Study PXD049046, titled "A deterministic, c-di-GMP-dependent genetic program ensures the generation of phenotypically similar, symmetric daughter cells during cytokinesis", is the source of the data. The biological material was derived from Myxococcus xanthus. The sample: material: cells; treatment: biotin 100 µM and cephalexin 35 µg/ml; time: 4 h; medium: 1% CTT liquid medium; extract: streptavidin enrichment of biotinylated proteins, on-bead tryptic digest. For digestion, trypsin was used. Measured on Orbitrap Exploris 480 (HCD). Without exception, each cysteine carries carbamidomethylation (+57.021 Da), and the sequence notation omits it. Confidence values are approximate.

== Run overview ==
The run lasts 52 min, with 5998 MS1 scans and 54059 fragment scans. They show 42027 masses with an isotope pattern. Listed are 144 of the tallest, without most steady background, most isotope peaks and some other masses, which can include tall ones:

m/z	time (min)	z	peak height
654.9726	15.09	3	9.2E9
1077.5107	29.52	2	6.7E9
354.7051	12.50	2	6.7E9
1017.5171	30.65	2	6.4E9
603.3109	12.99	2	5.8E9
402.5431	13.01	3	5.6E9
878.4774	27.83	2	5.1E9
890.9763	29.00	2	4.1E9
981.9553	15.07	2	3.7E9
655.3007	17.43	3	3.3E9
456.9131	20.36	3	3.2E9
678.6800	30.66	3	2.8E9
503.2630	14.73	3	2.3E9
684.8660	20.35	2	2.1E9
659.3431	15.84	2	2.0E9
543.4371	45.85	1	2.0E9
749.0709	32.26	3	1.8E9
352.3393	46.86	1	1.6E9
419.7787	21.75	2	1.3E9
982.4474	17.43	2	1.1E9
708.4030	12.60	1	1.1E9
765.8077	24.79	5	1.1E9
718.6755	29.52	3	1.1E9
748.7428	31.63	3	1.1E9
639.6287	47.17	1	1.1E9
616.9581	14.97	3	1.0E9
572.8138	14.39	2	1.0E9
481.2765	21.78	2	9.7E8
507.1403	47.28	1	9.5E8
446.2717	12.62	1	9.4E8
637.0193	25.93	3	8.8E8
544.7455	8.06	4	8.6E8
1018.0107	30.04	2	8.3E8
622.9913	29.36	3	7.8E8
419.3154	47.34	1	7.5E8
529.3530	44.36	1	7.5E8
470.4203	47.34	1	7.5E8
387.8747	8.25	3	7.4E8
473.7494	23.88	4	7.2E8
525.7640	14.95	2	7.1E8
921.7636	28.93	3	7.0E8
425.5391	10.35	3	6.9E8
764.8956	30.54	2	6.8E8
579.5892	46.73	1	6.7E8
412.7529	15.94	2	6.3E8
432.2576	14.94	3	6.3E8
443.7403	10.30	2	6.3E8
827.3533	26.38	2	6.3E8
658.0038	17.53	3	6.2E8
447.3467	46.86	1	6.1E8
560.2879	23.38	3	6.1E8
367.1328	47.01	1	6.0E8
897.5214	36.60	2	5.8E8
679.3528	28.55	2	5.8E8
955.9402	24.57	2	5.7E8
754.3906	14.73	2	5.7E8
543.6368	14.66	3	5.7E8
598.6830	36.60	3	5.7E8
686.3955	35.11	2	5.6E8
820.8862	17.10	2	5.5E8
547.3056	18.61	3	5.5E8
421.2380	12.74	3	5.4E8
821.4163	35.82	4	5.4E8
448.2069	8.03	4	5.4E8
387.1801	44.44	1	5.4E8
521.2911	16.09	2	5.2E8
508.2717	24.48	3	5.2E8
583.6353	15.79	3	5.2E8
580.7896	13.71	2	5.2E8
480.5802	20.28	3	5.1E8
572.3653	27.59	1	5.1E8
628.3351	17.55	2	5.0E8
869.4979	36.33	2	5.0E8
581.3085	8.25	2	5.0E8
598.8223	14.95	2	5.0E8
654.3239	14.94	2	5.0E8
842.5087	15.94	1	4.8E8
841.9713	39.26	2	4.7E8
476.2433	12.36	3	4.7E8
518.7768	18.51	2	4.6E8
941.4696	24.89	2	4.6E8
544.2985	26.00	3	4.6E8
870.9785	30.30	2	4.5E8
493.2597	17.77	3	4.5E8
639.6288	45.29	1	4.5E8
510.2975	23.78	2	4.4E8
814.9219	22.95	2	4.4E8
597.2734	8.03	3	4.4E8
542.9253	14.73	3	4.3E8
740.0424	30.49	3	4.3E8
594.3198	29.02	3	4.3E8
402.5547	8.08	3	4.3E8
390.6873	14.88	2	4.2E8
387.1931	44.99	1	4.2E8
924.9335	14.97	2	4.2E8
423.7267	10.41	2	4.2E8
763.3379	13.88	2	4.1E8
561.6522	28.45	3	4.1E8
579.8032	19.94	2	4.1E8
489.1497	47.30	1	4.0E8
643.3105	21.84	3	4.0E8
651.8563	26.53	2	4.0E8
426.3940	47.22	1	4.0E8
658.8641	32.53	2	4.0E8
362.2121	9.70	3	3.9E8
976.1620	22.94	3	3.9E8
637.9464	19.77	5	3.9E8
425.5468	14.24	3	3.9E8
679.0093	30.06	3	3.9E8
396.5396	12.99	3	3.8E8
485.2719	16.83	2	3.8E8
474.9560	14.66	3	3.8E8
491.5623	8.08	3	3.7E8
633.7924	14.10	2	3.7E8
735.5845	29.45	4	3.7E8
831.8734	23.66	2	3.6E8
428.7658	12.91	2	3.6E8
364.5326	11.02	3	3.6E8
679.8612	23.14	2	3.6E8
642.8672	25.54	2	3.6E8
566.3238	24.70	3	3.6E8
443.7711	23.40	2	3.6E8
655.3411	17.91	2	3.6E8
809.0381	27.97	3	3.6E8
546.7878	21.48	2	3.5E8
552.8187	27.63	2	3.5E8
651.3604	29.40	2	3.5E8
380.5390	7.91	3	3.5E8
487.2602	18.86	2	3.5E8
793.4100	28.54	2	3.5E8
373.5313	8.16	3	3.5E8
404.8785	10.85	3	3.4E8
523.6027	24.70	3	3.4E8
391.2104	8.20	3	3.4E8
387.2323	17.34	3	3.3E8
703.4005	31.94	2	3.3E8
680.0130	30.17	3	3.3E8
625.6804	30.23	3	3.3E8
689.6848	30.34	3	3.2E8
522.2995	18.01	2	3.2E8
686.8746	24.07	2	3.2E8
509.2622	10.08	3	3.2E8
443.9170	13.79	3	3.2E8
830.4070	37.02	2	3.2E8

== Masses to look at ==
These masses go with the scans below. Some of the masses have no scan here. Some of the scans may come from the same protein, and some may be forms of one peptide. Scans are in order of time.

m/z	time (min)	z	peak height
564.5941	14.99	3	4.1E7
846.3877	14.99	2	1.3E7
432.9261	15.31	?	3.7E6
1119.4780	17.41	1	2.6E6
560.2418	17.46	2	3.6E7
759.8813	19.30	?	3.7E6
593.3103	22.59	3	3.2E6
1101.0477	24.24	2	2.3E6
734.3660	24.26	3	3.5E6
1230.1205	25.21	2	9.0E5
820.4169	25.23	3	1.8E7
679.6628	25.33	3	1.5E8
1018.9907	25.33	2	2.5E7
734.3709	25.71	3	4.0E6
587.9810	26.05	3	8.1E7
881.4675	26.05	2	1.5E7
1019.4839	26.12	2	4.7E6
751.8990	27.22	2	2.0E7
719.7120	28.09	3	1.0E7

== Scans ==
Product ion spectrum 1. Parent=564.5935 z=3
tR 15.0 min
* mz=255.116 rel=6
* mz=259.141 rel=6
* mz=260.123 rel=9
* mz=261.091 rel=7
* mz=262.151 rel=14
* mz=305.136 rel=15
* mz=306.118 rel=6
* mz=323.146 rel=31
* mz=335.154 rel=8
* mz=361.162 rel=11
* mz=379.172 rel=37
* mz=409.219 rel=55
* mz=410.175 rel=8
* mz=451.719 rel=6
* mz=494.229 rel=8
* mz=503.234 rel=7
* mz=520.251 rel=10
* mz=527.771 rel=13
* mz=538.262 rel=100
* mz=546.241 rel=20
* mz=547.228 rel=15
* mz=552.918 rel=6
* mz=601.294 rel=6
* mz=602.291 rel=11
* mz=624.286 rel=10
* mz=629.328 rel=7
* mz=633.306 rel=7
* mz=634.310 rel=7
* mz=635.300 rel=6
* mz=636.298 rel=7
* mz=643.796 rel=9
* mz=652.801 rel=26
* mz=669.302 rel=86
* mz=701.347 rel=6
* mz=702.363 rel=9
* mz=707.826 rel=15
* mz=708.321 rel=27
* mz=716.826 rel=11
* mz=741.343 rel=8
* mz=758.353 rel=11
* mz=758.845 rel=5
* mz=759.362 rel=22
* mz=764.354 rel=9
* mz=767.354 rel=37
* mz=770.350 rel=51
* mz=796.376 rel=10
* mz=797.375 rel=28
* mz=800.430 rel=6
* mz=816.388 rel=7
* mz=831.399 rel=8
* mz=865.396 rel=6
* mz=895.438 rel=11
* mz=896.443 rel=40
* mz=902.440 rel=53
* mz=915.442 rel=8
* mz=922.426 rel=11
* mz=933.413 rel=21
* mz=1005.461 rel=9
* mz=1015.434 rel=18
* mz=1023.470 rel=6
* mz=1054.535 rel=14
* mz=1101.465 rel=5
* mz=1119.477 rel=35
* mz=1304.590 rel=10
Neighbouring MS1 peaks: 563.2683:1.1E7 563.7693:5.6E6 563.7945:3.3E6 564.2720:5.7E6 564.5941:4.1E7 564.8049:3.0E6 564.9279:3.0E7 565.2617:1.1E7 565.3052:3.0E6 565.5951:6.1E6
Explained peaks: 262.15 [y2 +SR] | 409.22 [y3 +F] | 538.26 [y4 +E] | 669.30 [y5 +M] | 335.15 [y5^2] | 770.35 [y6 +T] | 933.41 [y7 +Y] | 1119.48 [y9 +GE] | 624.29 [y10^2 +K] | 1304.59 [y11 +G] | 652.80 [y11^2] | 716.83 [y12^2 +Q] | 767.35 [y13^2 +T] | 260.12 [b3 +SAT] | 759.36 [b8] | 922.43 [b9 +Y] | 1023.47 [b10 +T] | 520.25 [y4-18] | 1101.47 [y9-18] | 643.80 [y11-18^2] | 707.83 [y12-18^2] | 708.32 [y12-17^2] | 758.35 [y13-18^2] | 758.85 [y13-17^2] | 1005.46 [b10-18] | 503.23 [b10-18^2] | 261.09 [internal-ME]
Best match: SATQGKGEYTMEFSR, high, 99%

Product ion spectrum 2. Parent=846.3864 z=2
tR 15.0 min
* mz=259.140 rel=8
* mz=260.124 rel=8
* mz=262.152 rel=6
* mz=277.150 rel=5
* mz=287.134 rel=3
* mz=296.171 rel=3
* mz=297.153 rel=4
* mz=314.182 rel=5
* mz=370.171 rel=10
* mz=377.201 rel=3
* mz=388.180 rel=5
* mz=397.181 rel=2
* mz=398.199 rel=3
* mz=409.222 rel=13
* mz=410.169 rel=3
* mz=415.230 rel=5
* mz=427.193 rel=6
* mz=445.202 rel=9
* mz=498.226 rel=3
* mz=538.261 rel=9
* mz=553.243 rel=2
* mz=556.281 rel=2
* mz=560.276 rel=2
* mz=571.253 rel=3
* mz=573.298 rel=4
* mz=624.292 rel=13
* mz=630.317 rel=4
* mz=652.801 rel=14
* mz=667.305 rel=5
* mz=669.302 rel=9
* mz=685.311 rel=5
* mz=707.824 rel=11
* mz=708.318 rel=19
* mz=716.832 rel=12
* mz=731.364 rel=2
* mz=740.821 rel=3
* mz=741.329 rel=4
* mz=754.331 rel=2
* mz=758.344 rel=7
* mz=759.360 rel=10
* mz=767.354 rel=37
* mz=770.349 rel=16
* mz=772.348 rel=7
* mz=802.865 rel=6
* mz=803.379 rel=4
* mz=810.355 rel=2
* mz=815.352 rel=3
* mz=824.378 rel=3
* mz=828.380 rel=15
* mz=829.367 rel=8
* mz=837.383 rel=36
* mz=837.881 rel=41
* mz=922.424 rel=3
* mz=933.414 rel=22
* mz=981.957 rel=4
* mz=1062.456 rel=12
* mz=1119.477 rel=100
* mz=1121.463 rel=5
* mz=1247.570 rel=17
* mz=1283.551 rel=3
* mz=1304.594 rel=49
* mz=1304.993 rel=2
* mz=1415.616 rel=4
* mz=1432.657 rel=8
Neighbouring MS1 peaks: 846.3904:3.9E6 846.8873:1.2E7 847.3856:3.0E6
The same neutral mass as scan 1, in a different charge state and at about the same time. Recurring here: that scan's y6, y7, y9, y10^2, y11, y11^2, y12^2 and y13^2.
Explained peaks: 262.15 [y2 +SR] | 409.22 [y3 +F] | 538.26 [y4 +E] | 669.30 [y5 +M] | 770.35 [y6 +T] | 933.41 [y7 +Y] | 1062.46 [y8 +E] | 1119.48 [y9 +G] | 1247.57 [y10 +K] | 624.29 [y10^2] | 1304.59 [y11 +G] | 652.80 [y11^2] | 1432.66 [y12 +Q] | 716.83 [y12^2] | 767.35 [y13^2 +T] | 802.87 [y14^2 +A] | 260.12 [b3 +SAT] | 388.18 [b4 +Q] | 445.20 [b5 +G] | 573.30 [b6 +K] | 630.32 [b7 +G] | 759.36 [b8 +E] | 922.42 [b9 +Y] | 1283.55 [b12 +TME] | 1415.62 [y12-17] | 707.82 [y12-18^2] | 708.32 [y12-17^2] | 758.34 [y13-18^2] | 370.17 [b4-18] | 427.19 [b5-18] | 731.36 [a8] | 837.38 [parent-18^2] | 837.88 [parent-17^2] | 287.13 [internal-TQG] | 314.18 [internal-QGK] | 415.23 [internal-TQGK]
Best match: SATQGKGEYTMEFSR, high, 99%

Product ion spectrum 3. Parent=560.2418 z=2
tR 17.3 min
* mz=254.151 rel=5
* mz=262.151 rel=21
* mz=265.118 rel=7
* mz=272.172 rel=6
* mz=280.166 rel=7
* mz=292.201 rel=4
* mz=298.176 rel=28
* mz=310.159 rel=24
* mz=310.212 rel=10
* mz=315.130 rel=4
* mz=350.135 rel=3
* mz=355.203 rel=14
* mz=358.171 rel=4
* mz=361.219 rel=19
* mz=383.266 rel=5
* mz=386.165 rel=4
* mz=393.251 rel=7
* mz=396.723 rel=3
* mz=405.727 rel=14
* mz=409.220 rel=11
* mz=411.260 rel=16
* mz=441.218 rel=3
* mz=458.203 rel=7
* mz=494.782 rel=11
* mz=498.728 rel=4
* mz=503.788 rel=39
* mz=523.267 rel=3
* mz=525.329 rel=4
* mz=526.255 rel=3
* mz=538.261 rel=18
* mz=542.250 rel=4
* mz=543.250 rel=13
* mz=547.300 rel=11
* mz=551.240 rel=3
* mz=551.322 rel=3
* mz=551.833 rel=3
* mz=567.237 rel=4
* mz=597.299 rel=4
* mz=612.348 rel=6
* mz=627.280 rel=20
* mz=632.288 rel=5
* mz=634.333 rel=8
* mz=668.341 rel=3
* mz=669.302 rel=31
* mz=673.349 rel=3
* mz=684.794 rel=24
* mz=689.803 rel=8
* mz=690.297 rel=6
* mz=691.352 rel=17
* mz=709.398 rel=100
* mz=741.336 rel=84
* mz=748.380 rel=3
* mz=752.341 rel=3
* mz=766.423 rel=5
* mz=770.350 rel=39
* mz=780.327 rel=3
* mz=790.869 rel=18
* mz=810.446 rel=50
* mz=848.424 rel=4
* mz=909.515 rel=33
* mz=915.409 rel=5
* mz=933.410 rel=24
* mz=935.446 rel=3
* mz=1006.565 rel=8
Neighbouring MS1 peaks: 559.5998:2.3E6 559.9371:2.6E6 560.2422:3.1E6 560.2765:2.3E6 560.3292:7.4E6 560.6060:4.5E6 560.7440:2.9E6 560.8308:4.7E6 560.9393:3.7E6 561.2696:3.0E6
Against scan 2, this peptide measures about 572.29 Da lighter. The peaks in common include that scan's y2, y3, y4, y5, y6 and y7. Moved by the same mass: that scan's b9 to 350.14 (b3 here).
Explained peaks: 262.15 [y2 +SR] | 409.22 [y3 +F] | 538.26 [y4 +E] | 669.30 [y5 +M] | 770.35 [y6 +T] | 933.41 [y7 +Y] | 350.14 [b3 +GEY] | 752.34 [y6-18] | 915.41 [y7-18] | 458.20 [y7-18^2] | 551.24 [parent-18^2]
Best match: GEYTMEFSR, high, 99%

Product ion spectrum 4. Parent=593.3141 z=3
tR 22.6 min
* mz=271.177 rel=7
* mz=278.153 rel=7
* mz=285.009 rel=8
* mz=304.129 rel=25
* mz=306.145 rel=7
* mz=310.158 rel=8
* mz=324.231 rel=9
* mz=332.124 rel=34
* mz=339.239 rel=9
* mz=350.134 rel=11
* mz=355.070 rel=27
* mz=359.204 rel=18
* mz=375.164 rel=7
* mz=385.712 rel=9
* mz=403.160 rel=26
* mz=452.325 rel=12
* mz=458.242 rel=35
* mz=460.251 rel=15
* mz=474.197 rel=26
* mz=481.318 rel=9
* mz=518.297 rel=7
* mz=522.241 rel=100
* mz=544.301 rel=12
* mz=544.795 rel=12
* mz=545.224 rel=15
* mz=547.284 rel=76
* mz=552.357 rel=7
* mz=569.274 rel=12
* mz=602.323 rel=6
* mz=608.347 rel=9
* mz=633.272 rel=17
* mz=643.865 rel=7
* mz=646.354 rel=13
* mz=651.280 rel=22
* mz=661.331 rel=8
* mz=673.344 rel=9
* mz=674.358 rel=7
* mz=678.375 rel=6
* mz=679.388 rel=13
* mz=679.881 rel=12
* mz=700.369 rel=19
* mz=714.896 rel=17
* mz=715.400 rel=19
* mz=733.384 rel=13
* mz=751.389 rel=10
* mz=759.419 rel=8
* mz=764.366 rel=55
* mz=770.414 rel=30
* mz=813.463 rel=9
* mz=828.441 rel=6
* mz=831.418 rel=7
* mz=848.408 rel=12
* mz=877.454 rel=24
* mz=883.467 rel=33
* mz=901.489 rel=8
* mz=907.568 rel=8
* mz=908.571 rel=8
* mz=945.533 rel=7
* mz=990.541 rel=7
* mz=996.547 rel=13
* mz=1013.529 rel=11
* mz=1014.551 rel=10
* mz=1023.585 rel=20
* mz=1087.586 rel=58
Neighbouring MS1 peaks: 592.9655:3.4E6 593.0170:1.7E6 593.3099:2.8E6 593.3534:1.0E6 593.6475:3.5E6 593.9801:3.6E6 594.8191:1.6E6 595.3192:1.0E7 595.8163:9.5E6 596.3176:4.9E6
Explained peaks: 278.15 [y2 +MK] | 522.24 [y4 +PM(+15.99)] | 651.28 [y5 +E] | 764.37 [y6 +L] | 877.45 [y7 +I] | 990.54 [y8 +I] | 1087.59 [y9 +P] | 544.30 [y9^2] | 608.35 [y10^2 +K] | 643.87 [y11^2 +A] | 679.39 [y12^2 +A] | 714.90 [y13^2 +A] | 350.13 [b3 +EGY] | 901.49 [b9] | 1014.55 [b10 +I] | 458.24 [y4-64] | 633.27 [y5-18] | 700.37 [y6-64] | 1023.59 [y9-64] | 332.12 [b3-18] | 403.16 [b4-18] | 474.20 [b5-18] | 883.47 [b9-18] | 996.55 [b10-18] | 271.18 [internal-AAK] | 306.15 [internal-YAA] | 324.23 [internal-PII] | 339.24 [internal-KPI] | 452.33 [internal-KPII] | 715.40 [y13^2 iso1]
Best match: EGYAAAKPIILEPM(+15.99)MK, fairly high, 85%; or EGYAAAKPIILEPMM(+15.99)K, very low, 10%
The doubt is over which residue is modified.

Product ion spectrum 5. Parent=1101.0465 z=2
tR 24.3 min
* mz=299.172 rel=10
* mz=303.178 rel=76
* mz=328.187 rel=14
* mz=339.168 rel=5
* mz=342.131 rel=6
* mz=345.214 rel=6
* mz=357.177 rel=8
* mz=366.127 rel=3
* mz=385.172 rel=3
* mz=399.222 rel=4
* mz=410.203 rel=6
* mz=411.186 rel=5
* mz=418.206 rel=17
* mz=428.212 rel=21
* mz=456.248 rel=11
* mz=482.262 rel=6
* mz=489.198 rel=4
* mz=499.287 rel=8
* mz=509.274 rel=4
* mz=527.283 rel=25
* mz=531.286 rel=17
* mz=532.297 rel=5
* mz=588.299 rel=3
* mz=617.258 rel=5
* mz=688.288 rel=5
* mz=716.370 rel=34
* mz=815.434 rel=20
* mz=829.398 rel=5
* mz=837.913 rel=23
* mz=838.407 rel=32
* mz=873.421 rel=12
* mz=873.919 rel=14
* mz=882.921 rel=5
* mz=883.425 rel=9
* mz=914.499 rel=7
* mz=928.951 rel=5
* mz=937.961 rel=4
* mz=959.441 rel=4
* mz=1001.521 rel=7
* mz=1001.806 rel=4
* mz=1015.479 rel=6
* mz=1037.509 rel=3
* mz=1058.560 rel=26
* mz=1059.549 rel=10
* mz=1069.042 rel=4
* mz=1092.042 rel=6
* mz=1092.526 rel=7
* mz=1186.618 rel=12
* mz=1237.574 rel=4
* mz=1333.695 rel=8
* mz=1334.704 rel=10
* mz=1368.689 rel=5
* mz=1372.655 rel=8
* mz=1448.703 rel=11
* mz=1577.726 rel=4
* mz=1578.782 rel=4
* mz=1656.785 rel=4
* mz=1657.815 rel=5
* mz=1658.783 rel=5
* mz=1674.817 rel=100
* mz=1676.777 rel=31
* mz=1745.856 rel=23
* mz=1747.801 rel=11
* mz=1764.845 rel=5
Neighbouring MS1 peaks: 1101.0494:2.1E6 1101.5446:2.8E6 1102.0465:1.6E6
Explained peaks: 303.18 [y2 +QR] | 418.21 [y3 +N(+0.98)] | 531.29 [y4 +L] | 716.37 [y6 +GQ] | 815.43 [y7 +V] | 914.50 [y8 +V] | 1001.52 [y9 +S] | 1058.56 [y10 +G] | 1186.62 [y11 +Q] | 1333.70 [y12 +F] | 1448.70 [y13 +D] | 1577.73 [y14 +E] | 1674.82 [y15 +P] | 837.91 [y15^2] | 1745.86 [y16 +A] | 873.42 [y16^2] | 328.19 [b3 +VEV] | 456.25 [b4 +Q] | 527.28 [b5 +A] | 1015.48 [b9] | 1656.79 [y15-18] | 1657.82 [y15-17] | 829.40 [y15-17^2] | 928.95 [y17-17^2] | 509.27 [b5-18] | 499.29 [a5] | 1092.04 [parent-18^2] | 1092.53 [parent-17^2] | 299.17 [internal-VQA] | 339.17 [internal-EVQ-18] | 342.13 [internal-PED] | 357.18 [internal-EVQ] | 428.21 [internal-EVQA] | 489.20 [internal-PEDF] | 617.26 [internal-PEDFQ] | 838.41 [y15^2 iso1] | 873.92 [y16^2 iso1] | 1334.70 [y12 iso1]
Best match: VEVQAPEDFQGSVVGQLN(+0.98)QR, high, 98%

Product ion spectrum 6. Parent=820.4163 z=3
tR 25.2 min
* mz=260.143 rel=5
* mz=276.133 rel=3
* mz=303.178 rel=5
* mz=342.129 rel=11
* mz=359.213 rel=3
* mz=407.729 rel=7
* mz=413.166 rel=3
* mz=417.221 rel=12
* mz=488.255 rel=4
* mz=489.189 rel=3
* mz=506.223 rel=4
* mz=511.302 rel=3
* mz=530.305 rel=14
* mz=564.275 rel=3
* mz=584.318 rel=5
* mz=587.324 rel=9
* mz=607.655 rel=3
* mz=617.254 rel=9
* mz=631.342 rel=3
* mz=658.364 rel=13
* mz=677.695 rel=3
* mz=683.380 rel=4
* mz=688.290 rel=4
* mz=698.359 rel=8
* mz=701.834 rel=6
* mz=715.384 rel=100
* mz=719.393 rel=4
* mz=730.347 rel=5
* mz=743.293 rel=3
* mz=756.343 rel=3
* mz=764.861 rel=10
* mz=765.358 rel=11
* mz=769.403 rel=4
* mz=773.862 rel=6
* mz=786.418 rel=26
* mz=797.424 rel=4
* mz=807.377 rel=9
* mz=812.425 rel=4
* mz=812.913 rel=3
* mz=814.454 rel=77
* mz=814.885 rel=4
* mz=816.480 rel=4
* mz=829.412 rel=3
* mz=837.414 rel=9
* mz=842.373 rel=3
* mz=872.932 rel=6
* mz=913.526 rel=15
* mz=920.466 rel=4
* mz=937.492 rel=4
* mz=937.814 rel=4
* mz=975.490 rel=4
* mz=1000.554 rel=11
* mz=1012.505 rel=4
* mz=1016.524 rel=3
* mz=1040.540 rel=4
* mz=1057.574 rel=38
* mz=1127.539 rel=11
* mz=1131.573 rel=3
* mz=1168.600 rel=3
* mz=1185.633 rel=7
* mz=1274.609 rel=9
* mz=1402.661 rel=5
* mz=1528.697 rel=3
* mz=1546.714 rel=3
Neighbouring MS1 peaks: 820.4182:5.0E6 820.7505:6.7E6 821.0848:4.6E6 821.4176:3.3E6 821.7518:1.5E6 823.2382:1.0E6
Explained peaks: 303.18 [y2 +QR] | 417.22 [y3 +N] | 530.31 [y4 +L] | 658.36 [y5 +Q] | 814.45 [y7 +VG] | 407.73 [y7^2] | 913.53 [y8 +V] | 1000.55 [y9 +S] | 1057.57 [y10 +G] | 1185.63 [y11 +Q] | 837.41 [y15^2] | 260.14 [b2 +MK] | 359.21 [b3 +V] | 488.26 [b4 +E] | 587.32 [b5 +V] | 715.38 [b6 +Q] | 786.42 [b7 +A] | 1012.51 [b9 +PE] | 1127.54 [b10 +D] | 564.28 [b10^2] | 1274.61 [b11 +F] | 1402.66 [b12 +Q] | 701.83 [b12^2] | 730.35 [b13^2 +G] | 1546.71 [b14 +S] | 773.86 [b14^2] | 872.93 [b16^2 +VV] | 797.42 [y7-17] | 1040.54 [y10-17] | 1168.60 [y11-17] | 584.32 [y11-18^2] | 698.36 [b6-17] | 764.86 [b14-18^2] | 765.36 [b14-17^2] | 814.89 [b15-17^2] | 276.13 [internal-FQ] | 342.13 [internal-PED] | 413.17 [internal-APED] | 617.25 [internal-PEDFQ]
Best match: MKVEVQAPEDFQGSVVGQLNQR, high, 99%

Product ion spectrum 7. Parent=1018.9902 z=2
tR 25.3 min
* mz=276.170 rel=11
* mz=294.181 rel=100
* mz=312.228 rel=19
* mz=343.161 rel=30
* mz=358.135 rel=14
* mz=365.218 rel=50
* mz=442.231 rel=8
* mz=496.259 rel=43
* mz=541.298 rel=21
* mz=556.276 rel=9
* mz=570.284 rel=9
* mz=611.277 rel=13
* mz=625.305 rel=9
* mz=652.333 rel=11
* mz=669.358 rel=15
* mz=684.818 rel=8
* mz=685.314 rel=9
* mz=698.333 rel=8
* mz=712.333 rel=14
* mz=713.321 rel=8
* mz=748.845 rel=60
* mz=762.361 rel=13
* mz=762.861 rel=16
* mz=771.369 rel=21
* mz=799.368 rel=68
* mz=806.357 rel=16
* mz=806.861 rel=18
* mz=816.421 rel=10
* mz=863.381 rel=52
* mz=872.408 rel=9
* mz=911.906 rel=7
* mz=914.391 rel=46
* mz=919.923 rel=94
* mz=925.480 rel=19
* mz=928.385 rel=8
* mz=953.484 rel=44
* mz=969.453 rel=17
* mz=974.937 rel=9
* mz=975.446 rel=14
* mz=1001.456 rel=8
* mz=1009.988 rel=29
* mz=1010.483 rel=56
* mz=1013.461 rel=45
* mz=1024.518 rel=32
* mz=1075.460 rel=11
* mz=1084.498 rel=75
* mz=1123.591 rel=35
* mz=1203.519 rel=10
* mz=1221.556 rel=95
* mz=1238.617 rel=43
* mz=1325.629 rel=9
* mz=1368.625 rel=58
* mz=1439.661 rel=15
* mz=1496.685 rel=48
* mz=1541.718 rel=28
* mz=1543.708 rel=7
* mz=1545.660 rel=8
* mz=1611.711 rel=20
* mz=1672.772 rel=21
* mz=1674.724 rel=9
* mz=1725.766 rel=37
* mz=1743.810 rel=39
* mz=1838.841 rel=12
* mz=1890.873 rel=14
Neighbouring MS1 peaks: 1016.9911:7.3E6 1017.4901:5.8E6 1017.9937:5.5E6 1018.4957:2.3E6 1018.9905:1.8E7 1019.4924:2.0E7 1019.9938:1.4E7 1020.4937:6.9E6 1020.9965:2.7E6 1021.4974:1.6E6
Explained peaks: 294.18 [y2 +FK] | 365.22 [y3 +A] | 496.26 [y4 +M] | 625.31 [y5 +E] | 712.33 [y6 +S] | 799.37 [y7 +S] | 914.39 [y8 +D] | 1013.46 [y9 +V] | 1084.50 [y10 +A] | 1221.56 [y11 +H] | 611.28 [y11^2] | 1368.63 [y12 +F] | 684.82 [y12^2] | 1439.66 [y13 +A] | 1496.69 [y14 +G] | 748.85 [y14^2] | 1611.71 [y15 +D] | 806.36 [y15^2] | 1725.77 [y16 +N] | 863.38 [y16^2] | 1838.84 [y17 +I] | 919.92 [y17^2] | 969.45 [y18^2 +V] | 312.23 [b3 +VVI] | 541.30 [b5 +ND] | 669.36 [b7 +GA] | 816.42 [b8 +F] | 953.48 [b9 +H] | 1024.52 [b10 +A] | 1123.59 [b11 +V] | 1238.62 [b12 +D] | 1541.72 [b15 +SSE] | 771.37 [b15^2] | 1672.77 [b16 +M] | 1743.81 [b17 +A] | 872.41 [b17^2] | 1890.87 [b18 +F] | 276.17 [y2-18] | 652.33 [b7-17] | 698.33 [b14-17^2] | 762.36 [b15-18^2] | 1009.99 [parent-18^2] | 1010.48 [parent-17^2] | 343.16 [internal-IND] | 358.14 [internal-NDGA] | 442.23 [internal-VIND] | 685.31 [y12^2 iso1] | 762.86 [b15-18^2 iso1] | 806.86 [y15^2 iso1]
Best match: VVINDGAFHAVDSSEMAFK, high, 99%

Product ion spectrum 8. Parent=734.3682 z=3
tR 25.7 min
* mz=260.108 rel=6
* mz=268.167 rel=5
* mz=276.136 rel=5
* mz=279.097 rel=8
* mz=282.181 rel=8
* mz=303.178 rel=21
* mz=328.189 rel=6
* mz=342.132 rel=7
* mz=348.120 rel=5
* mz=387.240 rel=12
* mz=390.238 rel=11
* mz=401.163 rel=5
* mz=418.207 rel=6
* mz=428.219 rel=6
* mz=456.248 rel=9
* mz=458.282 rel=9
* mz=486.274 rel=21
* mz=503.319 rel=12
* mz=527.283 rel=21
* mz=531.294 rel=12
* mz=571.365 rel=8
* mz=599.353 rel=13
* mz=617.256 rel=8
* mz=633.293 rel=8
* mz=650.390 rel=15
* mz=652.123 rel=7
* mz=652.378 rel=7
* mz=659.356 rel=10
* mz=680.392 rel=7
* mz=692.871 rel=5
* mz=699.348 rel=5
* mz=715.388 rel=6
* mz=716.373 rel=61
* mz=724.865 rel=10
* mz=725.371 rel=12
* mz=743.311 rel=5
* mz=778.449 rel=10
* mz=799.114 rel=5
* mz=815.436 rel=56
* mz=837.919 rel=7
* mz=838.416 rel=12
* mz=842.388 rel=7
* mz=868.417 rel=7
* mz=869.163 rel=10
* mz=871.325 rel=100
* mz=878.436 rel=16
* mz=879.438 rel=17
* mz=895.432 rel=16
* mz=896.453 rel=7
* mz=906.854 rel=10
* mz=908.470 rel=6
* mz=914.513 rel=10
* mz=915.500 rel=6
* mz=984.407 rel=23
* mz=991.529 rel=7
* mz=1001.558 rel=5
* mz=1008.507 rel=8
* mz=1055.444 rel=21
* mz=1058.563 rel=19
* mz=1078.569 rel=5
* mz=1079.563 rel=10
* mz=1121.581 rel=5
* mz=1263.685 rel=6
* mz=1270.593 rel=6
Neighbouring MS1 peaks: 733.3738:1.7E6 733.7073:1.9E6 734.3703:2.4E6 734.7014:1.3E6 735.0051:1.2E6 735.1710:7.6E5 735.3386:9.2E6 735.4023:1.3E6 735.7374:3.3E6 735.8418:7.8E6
Same neutral mass as scan 5, at another charge. Shared peaks include scan 5's y2, y3, y4, y6, y7, y8, y10 and y15^2.
Explained peaks: 303.18 [y2 +QR] | 418.21 [y3 +N(+0.98)] | 531.29 [y4 +L] | 659.36 [y5 +Q] | 716.37 [y6 +G] | 815.44 [y7 +V] | 914.51 [y8 +V] | 1001.56 [y9 +S] | 1058.56 [y10 +G] | 724.87 [y13^2 +DFQ] | 837.92 [y15^2 +PE] | 328.19 [b3 +VEV] | 456.25 [b4 +Q] | 527.28 [b5 +A] | 868.42 [b8 +PED] | 699.35 [y6-17] | 342.13 [internal-PED] | 428.22 [internal-EVQA] | 617.26 [internal-PEDFQ] | 725.37 [y13^2 iso1] | 838.42 [y15^2 iso1]
Best match: VEVQAPEDFQGSVVGQLN(+0.98)QR, high, 98%

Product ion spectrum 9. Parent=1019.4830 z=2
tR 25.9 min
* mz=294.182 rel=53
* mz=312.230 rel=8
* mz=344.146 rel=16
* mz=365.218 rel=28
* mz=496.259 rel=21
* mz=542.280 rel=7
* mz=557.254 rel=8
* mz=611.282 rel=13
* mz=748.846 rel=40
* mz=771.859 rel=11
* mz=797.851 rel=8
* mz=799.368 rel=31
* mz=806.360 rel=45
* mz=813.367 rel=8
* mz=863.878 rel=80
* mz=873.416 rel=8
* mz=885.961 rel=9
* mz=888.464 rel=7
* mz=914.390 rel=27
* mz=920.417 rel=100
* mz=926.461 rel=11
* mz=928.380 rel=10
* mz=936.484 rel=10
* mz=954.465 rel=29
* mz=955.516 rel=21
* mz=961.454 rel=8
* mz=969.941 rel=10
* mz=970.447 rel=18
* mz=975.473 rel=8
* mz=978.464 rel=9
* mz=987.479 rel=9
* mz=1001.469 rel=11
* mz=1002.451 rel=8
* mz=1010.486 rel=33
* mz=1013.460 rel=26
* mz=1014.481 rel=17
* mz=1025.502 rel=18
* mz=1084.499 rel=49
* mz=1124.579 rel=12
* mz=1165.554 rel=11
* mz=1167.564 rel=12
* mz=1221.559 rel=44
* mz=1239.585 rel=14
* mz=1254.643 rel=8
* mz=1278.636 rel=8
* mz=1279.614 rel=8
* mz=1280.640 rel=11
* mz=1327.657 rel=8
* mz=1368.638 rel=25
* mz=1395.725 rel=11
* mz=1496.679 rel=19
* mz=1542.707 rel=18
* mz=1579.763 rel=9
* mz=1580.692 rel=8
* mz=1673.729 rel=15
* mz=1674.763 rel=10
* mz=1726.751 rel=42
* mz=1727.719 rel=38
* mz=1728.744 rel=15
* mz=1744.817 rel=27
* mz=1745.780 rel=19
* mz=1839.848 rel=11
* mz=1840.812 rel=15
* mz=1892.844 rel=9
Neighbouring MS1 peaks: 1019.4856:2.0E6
Relative to scan 7, this peptide measures about 0.99 Da heavier. Recurring here: that scan's y9, y10, y11, y11^2, y12, y14, y14^2 and y15^2. Shifted by that mass: scan 7's b5 to 542.28, b9 to 954.47, b10 to 1025.50, b11 to 1124.58, b12 to 1239.59.
Explained peaks: 294.18 [y2 +FK] | 365.22 [y3 +A] | 496.26 [y4 +M] | 799.37 [y7 +SSE] | 914.39 [y8 +D] | 1013.46 [y9 +V] | 1084.50 [y10 +A] | 1221.56 [y11 +H] | 611.28 [y11^2] | 1368.64 [y12 +F] | 1496.68 [y14 +GA] | 748.85 [y14^2] | 806.36 [y15^2 +D] | 1726.75 [y16 +N(+0.98)] | 863.88 [y16^2] | 1839.85 [y17 +I] | 920.42 [y17^2] | 969.94 [y18^2 +V] | 312.23 [b3 +VVI] | 542.28 [b5 +N(+0.98)D] | 954.47 [b9] | 1025.50 [b10 +A] | 1124.58 [b11 +V] | 1239.59 [b12 +D] | 1542.71 [b15 +SSE] | 771.86 [b15^2] | 1673.73 [b16 +M] | 1744.82 [b17 +A] | 797.85 [y15-17^2] | 961.45 [y18-17^2] | 1010.49 [parent-18^2] | 344.15 [internal-IN(+0.98)D] | 970.45 [y18^2 iso1]
Best match: VVIN(+0.98)DGAFHAVDSSEMAFK, high, 99%

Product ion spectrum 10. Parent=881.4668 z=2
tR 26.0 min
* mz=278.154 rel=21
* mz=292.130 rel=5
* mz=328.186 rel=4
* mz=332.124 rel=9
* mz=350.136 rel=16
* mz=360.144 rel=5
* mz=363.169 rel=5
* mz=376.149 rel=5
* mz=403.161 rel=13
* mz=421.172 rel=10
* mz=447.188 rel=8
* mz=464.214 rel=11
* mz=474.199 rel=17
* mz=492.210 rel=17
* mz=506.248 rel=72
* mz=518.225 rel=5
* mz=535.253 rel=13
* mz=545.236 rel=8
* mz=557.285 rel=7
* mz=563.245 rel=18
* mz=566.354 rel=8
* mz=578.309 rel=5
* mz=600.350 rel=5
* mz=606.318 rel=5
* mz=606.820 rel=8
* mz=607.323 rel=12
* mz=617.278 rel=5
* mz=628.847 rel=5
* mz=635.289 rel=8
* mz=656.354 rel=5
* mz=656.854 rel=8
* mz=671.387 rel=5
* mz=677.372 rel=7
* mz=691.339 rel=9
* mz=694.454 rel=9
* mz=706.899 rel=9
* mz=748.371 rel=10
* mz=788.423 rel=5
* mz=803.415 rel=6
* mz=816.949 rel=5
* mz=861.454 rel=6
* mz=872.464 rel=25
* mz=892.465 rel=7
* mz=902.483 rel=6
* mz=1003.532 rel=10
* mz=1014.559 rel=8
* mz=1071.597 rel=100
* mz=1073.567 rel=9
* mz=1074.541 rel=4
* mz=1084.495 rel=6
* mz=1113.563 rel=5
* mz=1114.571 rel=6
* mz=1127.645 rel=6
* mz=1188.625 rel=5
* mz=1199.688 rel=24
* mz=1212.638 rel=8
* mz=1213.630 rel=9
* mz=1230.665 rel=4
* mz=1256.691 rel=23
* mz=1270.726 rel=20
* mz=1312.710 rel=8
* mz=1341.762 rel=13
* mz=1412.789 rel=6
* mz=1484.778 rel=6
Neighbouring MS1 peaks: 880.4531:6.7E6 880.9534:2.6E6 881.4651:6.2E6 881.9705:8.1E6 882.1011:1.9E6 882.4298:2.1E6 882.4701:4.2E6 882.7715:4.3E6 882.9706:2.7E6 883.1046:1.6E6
Relative to scan 4, this peptide measures about 16.00 Da lighter. The peaks in common include that scan's b3, b10 and y2. Moved by the same mass: that scan's y4 to 506.25, y5 to 635.29, y6 to 748.37, y7 to 861.45, y9 to 1071.60.
Explained peaks: 278.15 [y2 +MK] | 506.25 [y4 +PM] | 635.29 [y5 +E] | 748.37 [y6 +L] | 861.45 [y7 +I] | 1071.60 [y9 +PI] | 1199.69 [y10 +K] | 600.35 [y10^2] | 1270.73 [y11 +A] | 1341.76 [y12 +A] | 671.39 [y12^2] | 1412.79 [y13 +A] | 706.90 [y13^2] | 788.42 [y14^2 +Y] | 816.95 [y15^2 +G] | 350.14 [b3 +EGY] | 421.17 [b4 +A] | 492.21 [b5 +A] | 563.25 [b6 +A] | 691.34 [b7 +K] | 1014.56 [b10 +PII] | 1127.65 [b11 +L] | 1256.69 [b12 +E] | 628.85 [b12^2] | 677.37 [b13^2 +P] | 1484.78 [b14 +M] | 617.28 [y5-18] | 332.12 [b3-18] | 403.16 [b4-18] | 474.20 [b5-18] | 545.24 [b6-18] | 464.21 [a5] | 535.25 [a6] | 872.46 [parent-18^2] | 292.13 [internal-GYA] | 363.17 [internal-GYAA] | 566.35 [internal-PIILE]
Best match: EGYAAAKPIILEPMMK, high, 99%
Apparently also in the isolation window: MPGHYGVDQVTTQNLTVVDVDVEK, 3+, precursor 882.10. Ions: 803.42 [y7] | 902.48 [y8] | 1003.53 [y9] | 1230.67 [y11]

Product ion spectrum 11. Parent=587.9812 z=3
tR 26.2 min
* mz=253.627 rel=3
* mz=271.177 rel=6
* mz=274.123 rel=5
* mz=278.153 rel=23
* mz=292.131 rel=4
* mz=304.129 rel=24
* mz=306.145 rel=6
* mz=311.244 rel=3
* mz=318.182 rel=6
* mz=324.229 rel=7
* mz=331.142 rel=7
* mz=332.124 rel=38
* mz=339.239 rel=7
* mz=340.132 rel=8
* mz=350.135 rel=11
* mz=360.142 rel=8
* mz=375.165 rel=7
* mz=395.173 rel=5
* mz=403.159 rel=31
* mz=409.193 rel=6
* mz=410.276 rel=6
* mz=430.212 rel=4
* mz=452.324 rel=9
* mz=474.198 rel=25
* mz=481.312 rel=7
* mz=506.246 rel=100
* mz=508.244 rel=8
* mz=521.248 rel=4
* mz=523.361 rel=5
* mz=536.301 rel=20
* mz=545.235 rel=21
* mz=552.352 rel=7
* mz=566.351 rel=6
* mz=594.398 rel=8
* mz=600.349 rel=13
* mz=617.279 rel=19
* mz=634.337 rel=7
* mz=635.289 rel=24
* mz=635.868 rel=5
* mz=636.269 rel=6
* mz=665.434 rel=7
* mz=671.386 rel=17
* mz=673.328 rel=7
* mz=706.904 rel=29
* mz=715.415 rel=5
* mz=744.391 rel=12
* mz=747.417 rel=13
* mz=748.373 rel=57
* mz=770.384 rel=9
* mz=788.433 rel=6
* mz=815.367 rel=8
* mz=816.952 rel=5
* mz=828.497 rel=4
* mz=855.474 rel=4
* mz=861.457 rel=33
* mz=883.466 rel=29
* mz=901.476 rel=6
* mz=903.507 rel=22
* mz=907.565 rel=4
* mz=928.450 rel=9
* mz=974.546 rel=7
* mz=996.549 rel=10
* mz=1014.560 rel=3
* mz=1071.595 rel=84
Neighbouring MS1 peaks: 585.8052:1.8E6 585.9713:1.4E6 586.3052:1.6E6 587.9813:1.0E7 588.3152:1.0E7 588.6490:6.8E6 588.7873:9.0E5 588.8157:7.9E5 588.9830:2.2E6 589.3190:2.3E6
The same neutral mass as scan 10, at another charge and at about the same time. Shared peaks include that scan's y6, y7, y9, y10^2, y12^2, y13^2, y14^2 and y15^2.
Explained peaks: 278.15 [y2 +MK] | 409.19 [y3 +M] | 506.25 [y4 +P] | 253.63 [y4^2] | 635.29 [y5 +E] | 748.37 [y6 +L] | 861.46 [y7 +I] | 974.55 [y8 +I] | 1071.60 [y9 +P] | 536.30 [y9^2] | 600.35 [y10^2 +K] | 635.87 [y11^2 +A] | 671.39 [y12^2 +A] | 706.90 [y13^2 +A] | 788.43 [y14^2 +Y] | 816.95 [y15^2 +G] | 350.14 [b3 +EGY] | 901.48 [b9] | 1014.56 [b10 +I] | 617.28 [y5-18] | 332.12 [b3-18] | 403.16 [b4-18] | 474.20 [b5-18] | 545.24 [b6-18] | 673.33 [b7-18] | 770.38 [b8-18] | 883.47 [b9-18] | 996.55 [b10-18] | 271.18 [internal-AAK] | 292.13 [internal-GYA] | 306.15 [internal-YAA] | 324.23 [internal-PII] | 339.24 [internal-KPI] | 360.14 [internal-PMM] | 410.28 [internal-AKPI] | 452.32 [internal-KPII] | 566.35 [internal-PIILE]
Best match: EGYAAAKPIILEPMMK, high, 99%
Apparently also in the isolation window: CIGVILTGMGR, 2+, precursor 588.82. Ions: 274.12 [b2] | 331.14 [b3] | 430.21 [b4] | 521.25 [y5] | 634.34 [y6] | 747.42 [y7] | 903.51 [y9]

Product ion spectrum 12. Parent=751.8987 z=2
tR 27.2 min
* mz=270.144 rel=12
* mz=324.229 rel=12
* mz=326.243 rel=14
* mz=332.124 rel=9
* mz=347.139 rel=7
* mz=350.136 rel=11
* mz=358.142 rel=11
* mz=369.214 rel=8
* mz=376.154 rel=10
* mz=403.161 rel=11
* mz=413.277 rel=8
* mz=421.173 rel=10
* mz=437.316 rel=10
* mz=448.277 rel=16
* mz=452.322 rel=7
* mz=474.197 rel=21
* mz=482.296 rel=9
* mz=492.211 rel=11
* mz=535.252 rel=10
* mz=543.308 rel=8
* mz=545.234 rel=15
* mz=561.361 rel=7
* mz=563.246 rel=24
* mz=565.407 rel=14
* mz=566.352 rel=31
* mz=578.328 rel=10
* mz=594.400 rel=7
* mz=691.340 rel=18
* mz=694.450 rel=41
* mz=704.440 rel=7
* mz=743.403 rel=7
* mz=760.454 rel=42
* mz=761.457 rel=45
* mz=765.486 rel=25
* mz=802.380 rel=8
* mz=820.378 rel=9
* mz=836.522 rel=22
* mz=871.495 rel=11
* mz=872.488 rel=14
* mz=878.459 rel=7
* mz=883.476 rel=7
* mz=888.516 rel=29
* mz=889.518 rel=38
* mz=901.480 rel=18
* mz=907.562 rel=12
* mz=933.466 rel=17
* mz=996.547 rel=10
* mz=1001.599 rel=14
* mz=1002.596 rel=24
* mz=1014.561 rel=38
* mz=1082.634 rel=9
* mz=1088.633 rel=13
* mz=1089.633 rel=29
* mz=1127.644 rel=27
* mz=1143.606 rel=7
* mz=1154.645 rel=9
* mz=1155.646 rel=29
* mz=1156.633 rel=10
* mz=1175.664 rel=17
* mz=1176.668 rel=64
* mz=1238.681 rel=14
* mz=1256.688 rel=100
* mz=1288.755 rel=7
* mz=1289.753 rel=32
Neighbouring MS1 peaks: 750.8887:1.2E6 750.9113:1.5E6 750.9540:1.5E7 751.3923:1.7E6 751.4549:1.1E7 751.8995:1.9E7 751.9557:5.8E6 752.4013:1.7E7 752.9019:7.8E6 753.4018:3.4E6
Compared with scan 10, the neutral mass is about 259.14 Da lighter. Shared peaks include that scan's b3, b4, b5, b6, b7, b10, b11 and b12. Shifted by that mass: scan 10's y5 to 376.15 (y3 here), y12 to 1082.63 (y10 here).
Explained peaks: 376.15 [y3 +EPM] | 1082.63 [y10] | 350.14 [b3 +EGY] | 421.17 [b4 +A] | 492.21 [b5 +A] | 563.25 [b6 +A] | 691.34 [b7 +K] | 901.48 [b9 +PI] | 1014.56 [b10 +I] | 1127.64 [b11 +L] | 1256.69 [b12 +E] | 358.14 [y3-18] | 332.12 [b3-18] | 403.16 [b4-18] | 474.20 [b5-18] | 545.23 [b6-18] | 883.48 [b9-18] | 996.55 [b10-18] | 1238.68 [b12-18] | 535.25 [a6] | 324.23 [internal-PII] | 437.32 [internal-PIIL] | 452.32 [internal-KPII] | 566.35 [internal-PIILE]
Best match: EGYAAAKPIILEPM, high, 99%

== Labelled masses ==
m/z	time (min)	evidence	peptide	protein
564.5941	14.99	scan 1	SATQGKGEYTMEFSR	fusA1
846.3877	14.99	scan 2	SATQGKGEYTMEFSR	fusA1
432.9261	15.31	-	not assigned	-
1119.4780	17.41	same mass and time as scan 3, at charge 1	GEYTMEFSR	fusA1
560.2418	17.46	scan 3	GEYTMEFSR	fusA1
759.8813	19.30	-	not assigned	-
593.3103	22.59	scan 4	EGYAAAKPIILEPM(+15.99)MK (site uncertain)	fusA1
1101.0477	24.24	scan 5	VEVQAPEDFQGSVVGQLN(+0.98)QR	fusA1
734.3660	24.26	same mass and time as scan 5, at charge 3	VEVQAPEDFQGSVVGQLN(+0.98)QR	fusA1
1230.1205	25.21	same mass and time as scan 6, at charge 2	MKVEVQAPEDFQGSVVGQLNQR	fusA1
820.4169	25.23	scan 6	MKVEVQAPEDFQGSVVGQLNQR	fusA1
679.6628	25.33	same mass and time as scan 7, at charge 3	VVINDGAFHAVDSSEMAFK	fusA1
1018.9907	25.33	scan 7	VVINDGAFHAVDSSEMAFK	fusA1
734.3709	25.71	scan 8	VEVQAPEDFQGSVVGQLN(+0.98)QR	fusA1
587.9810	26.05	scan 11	EGYAAAKPIILEPMMK	fusA1
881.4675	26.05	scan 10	EGYAAAKPIILEPMMK	fusA1
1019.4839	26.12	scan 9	VVIN(+0.98)DGAFHAVDSSEMAFK	fusA1
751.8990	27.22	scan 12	EGYAAAKPIILEPM	fusA1
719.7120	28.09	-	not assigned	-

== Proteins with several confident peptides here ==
- Scans 1, 2, 3, 4, 5, 6, 7, 8, 9, 10, 11 and 12: 7 peptides of Elongation factor G 1 (fusA1, Q1D9P5). These scans cover residues 566-584, 593-628 and 662-676 of its 704 residues.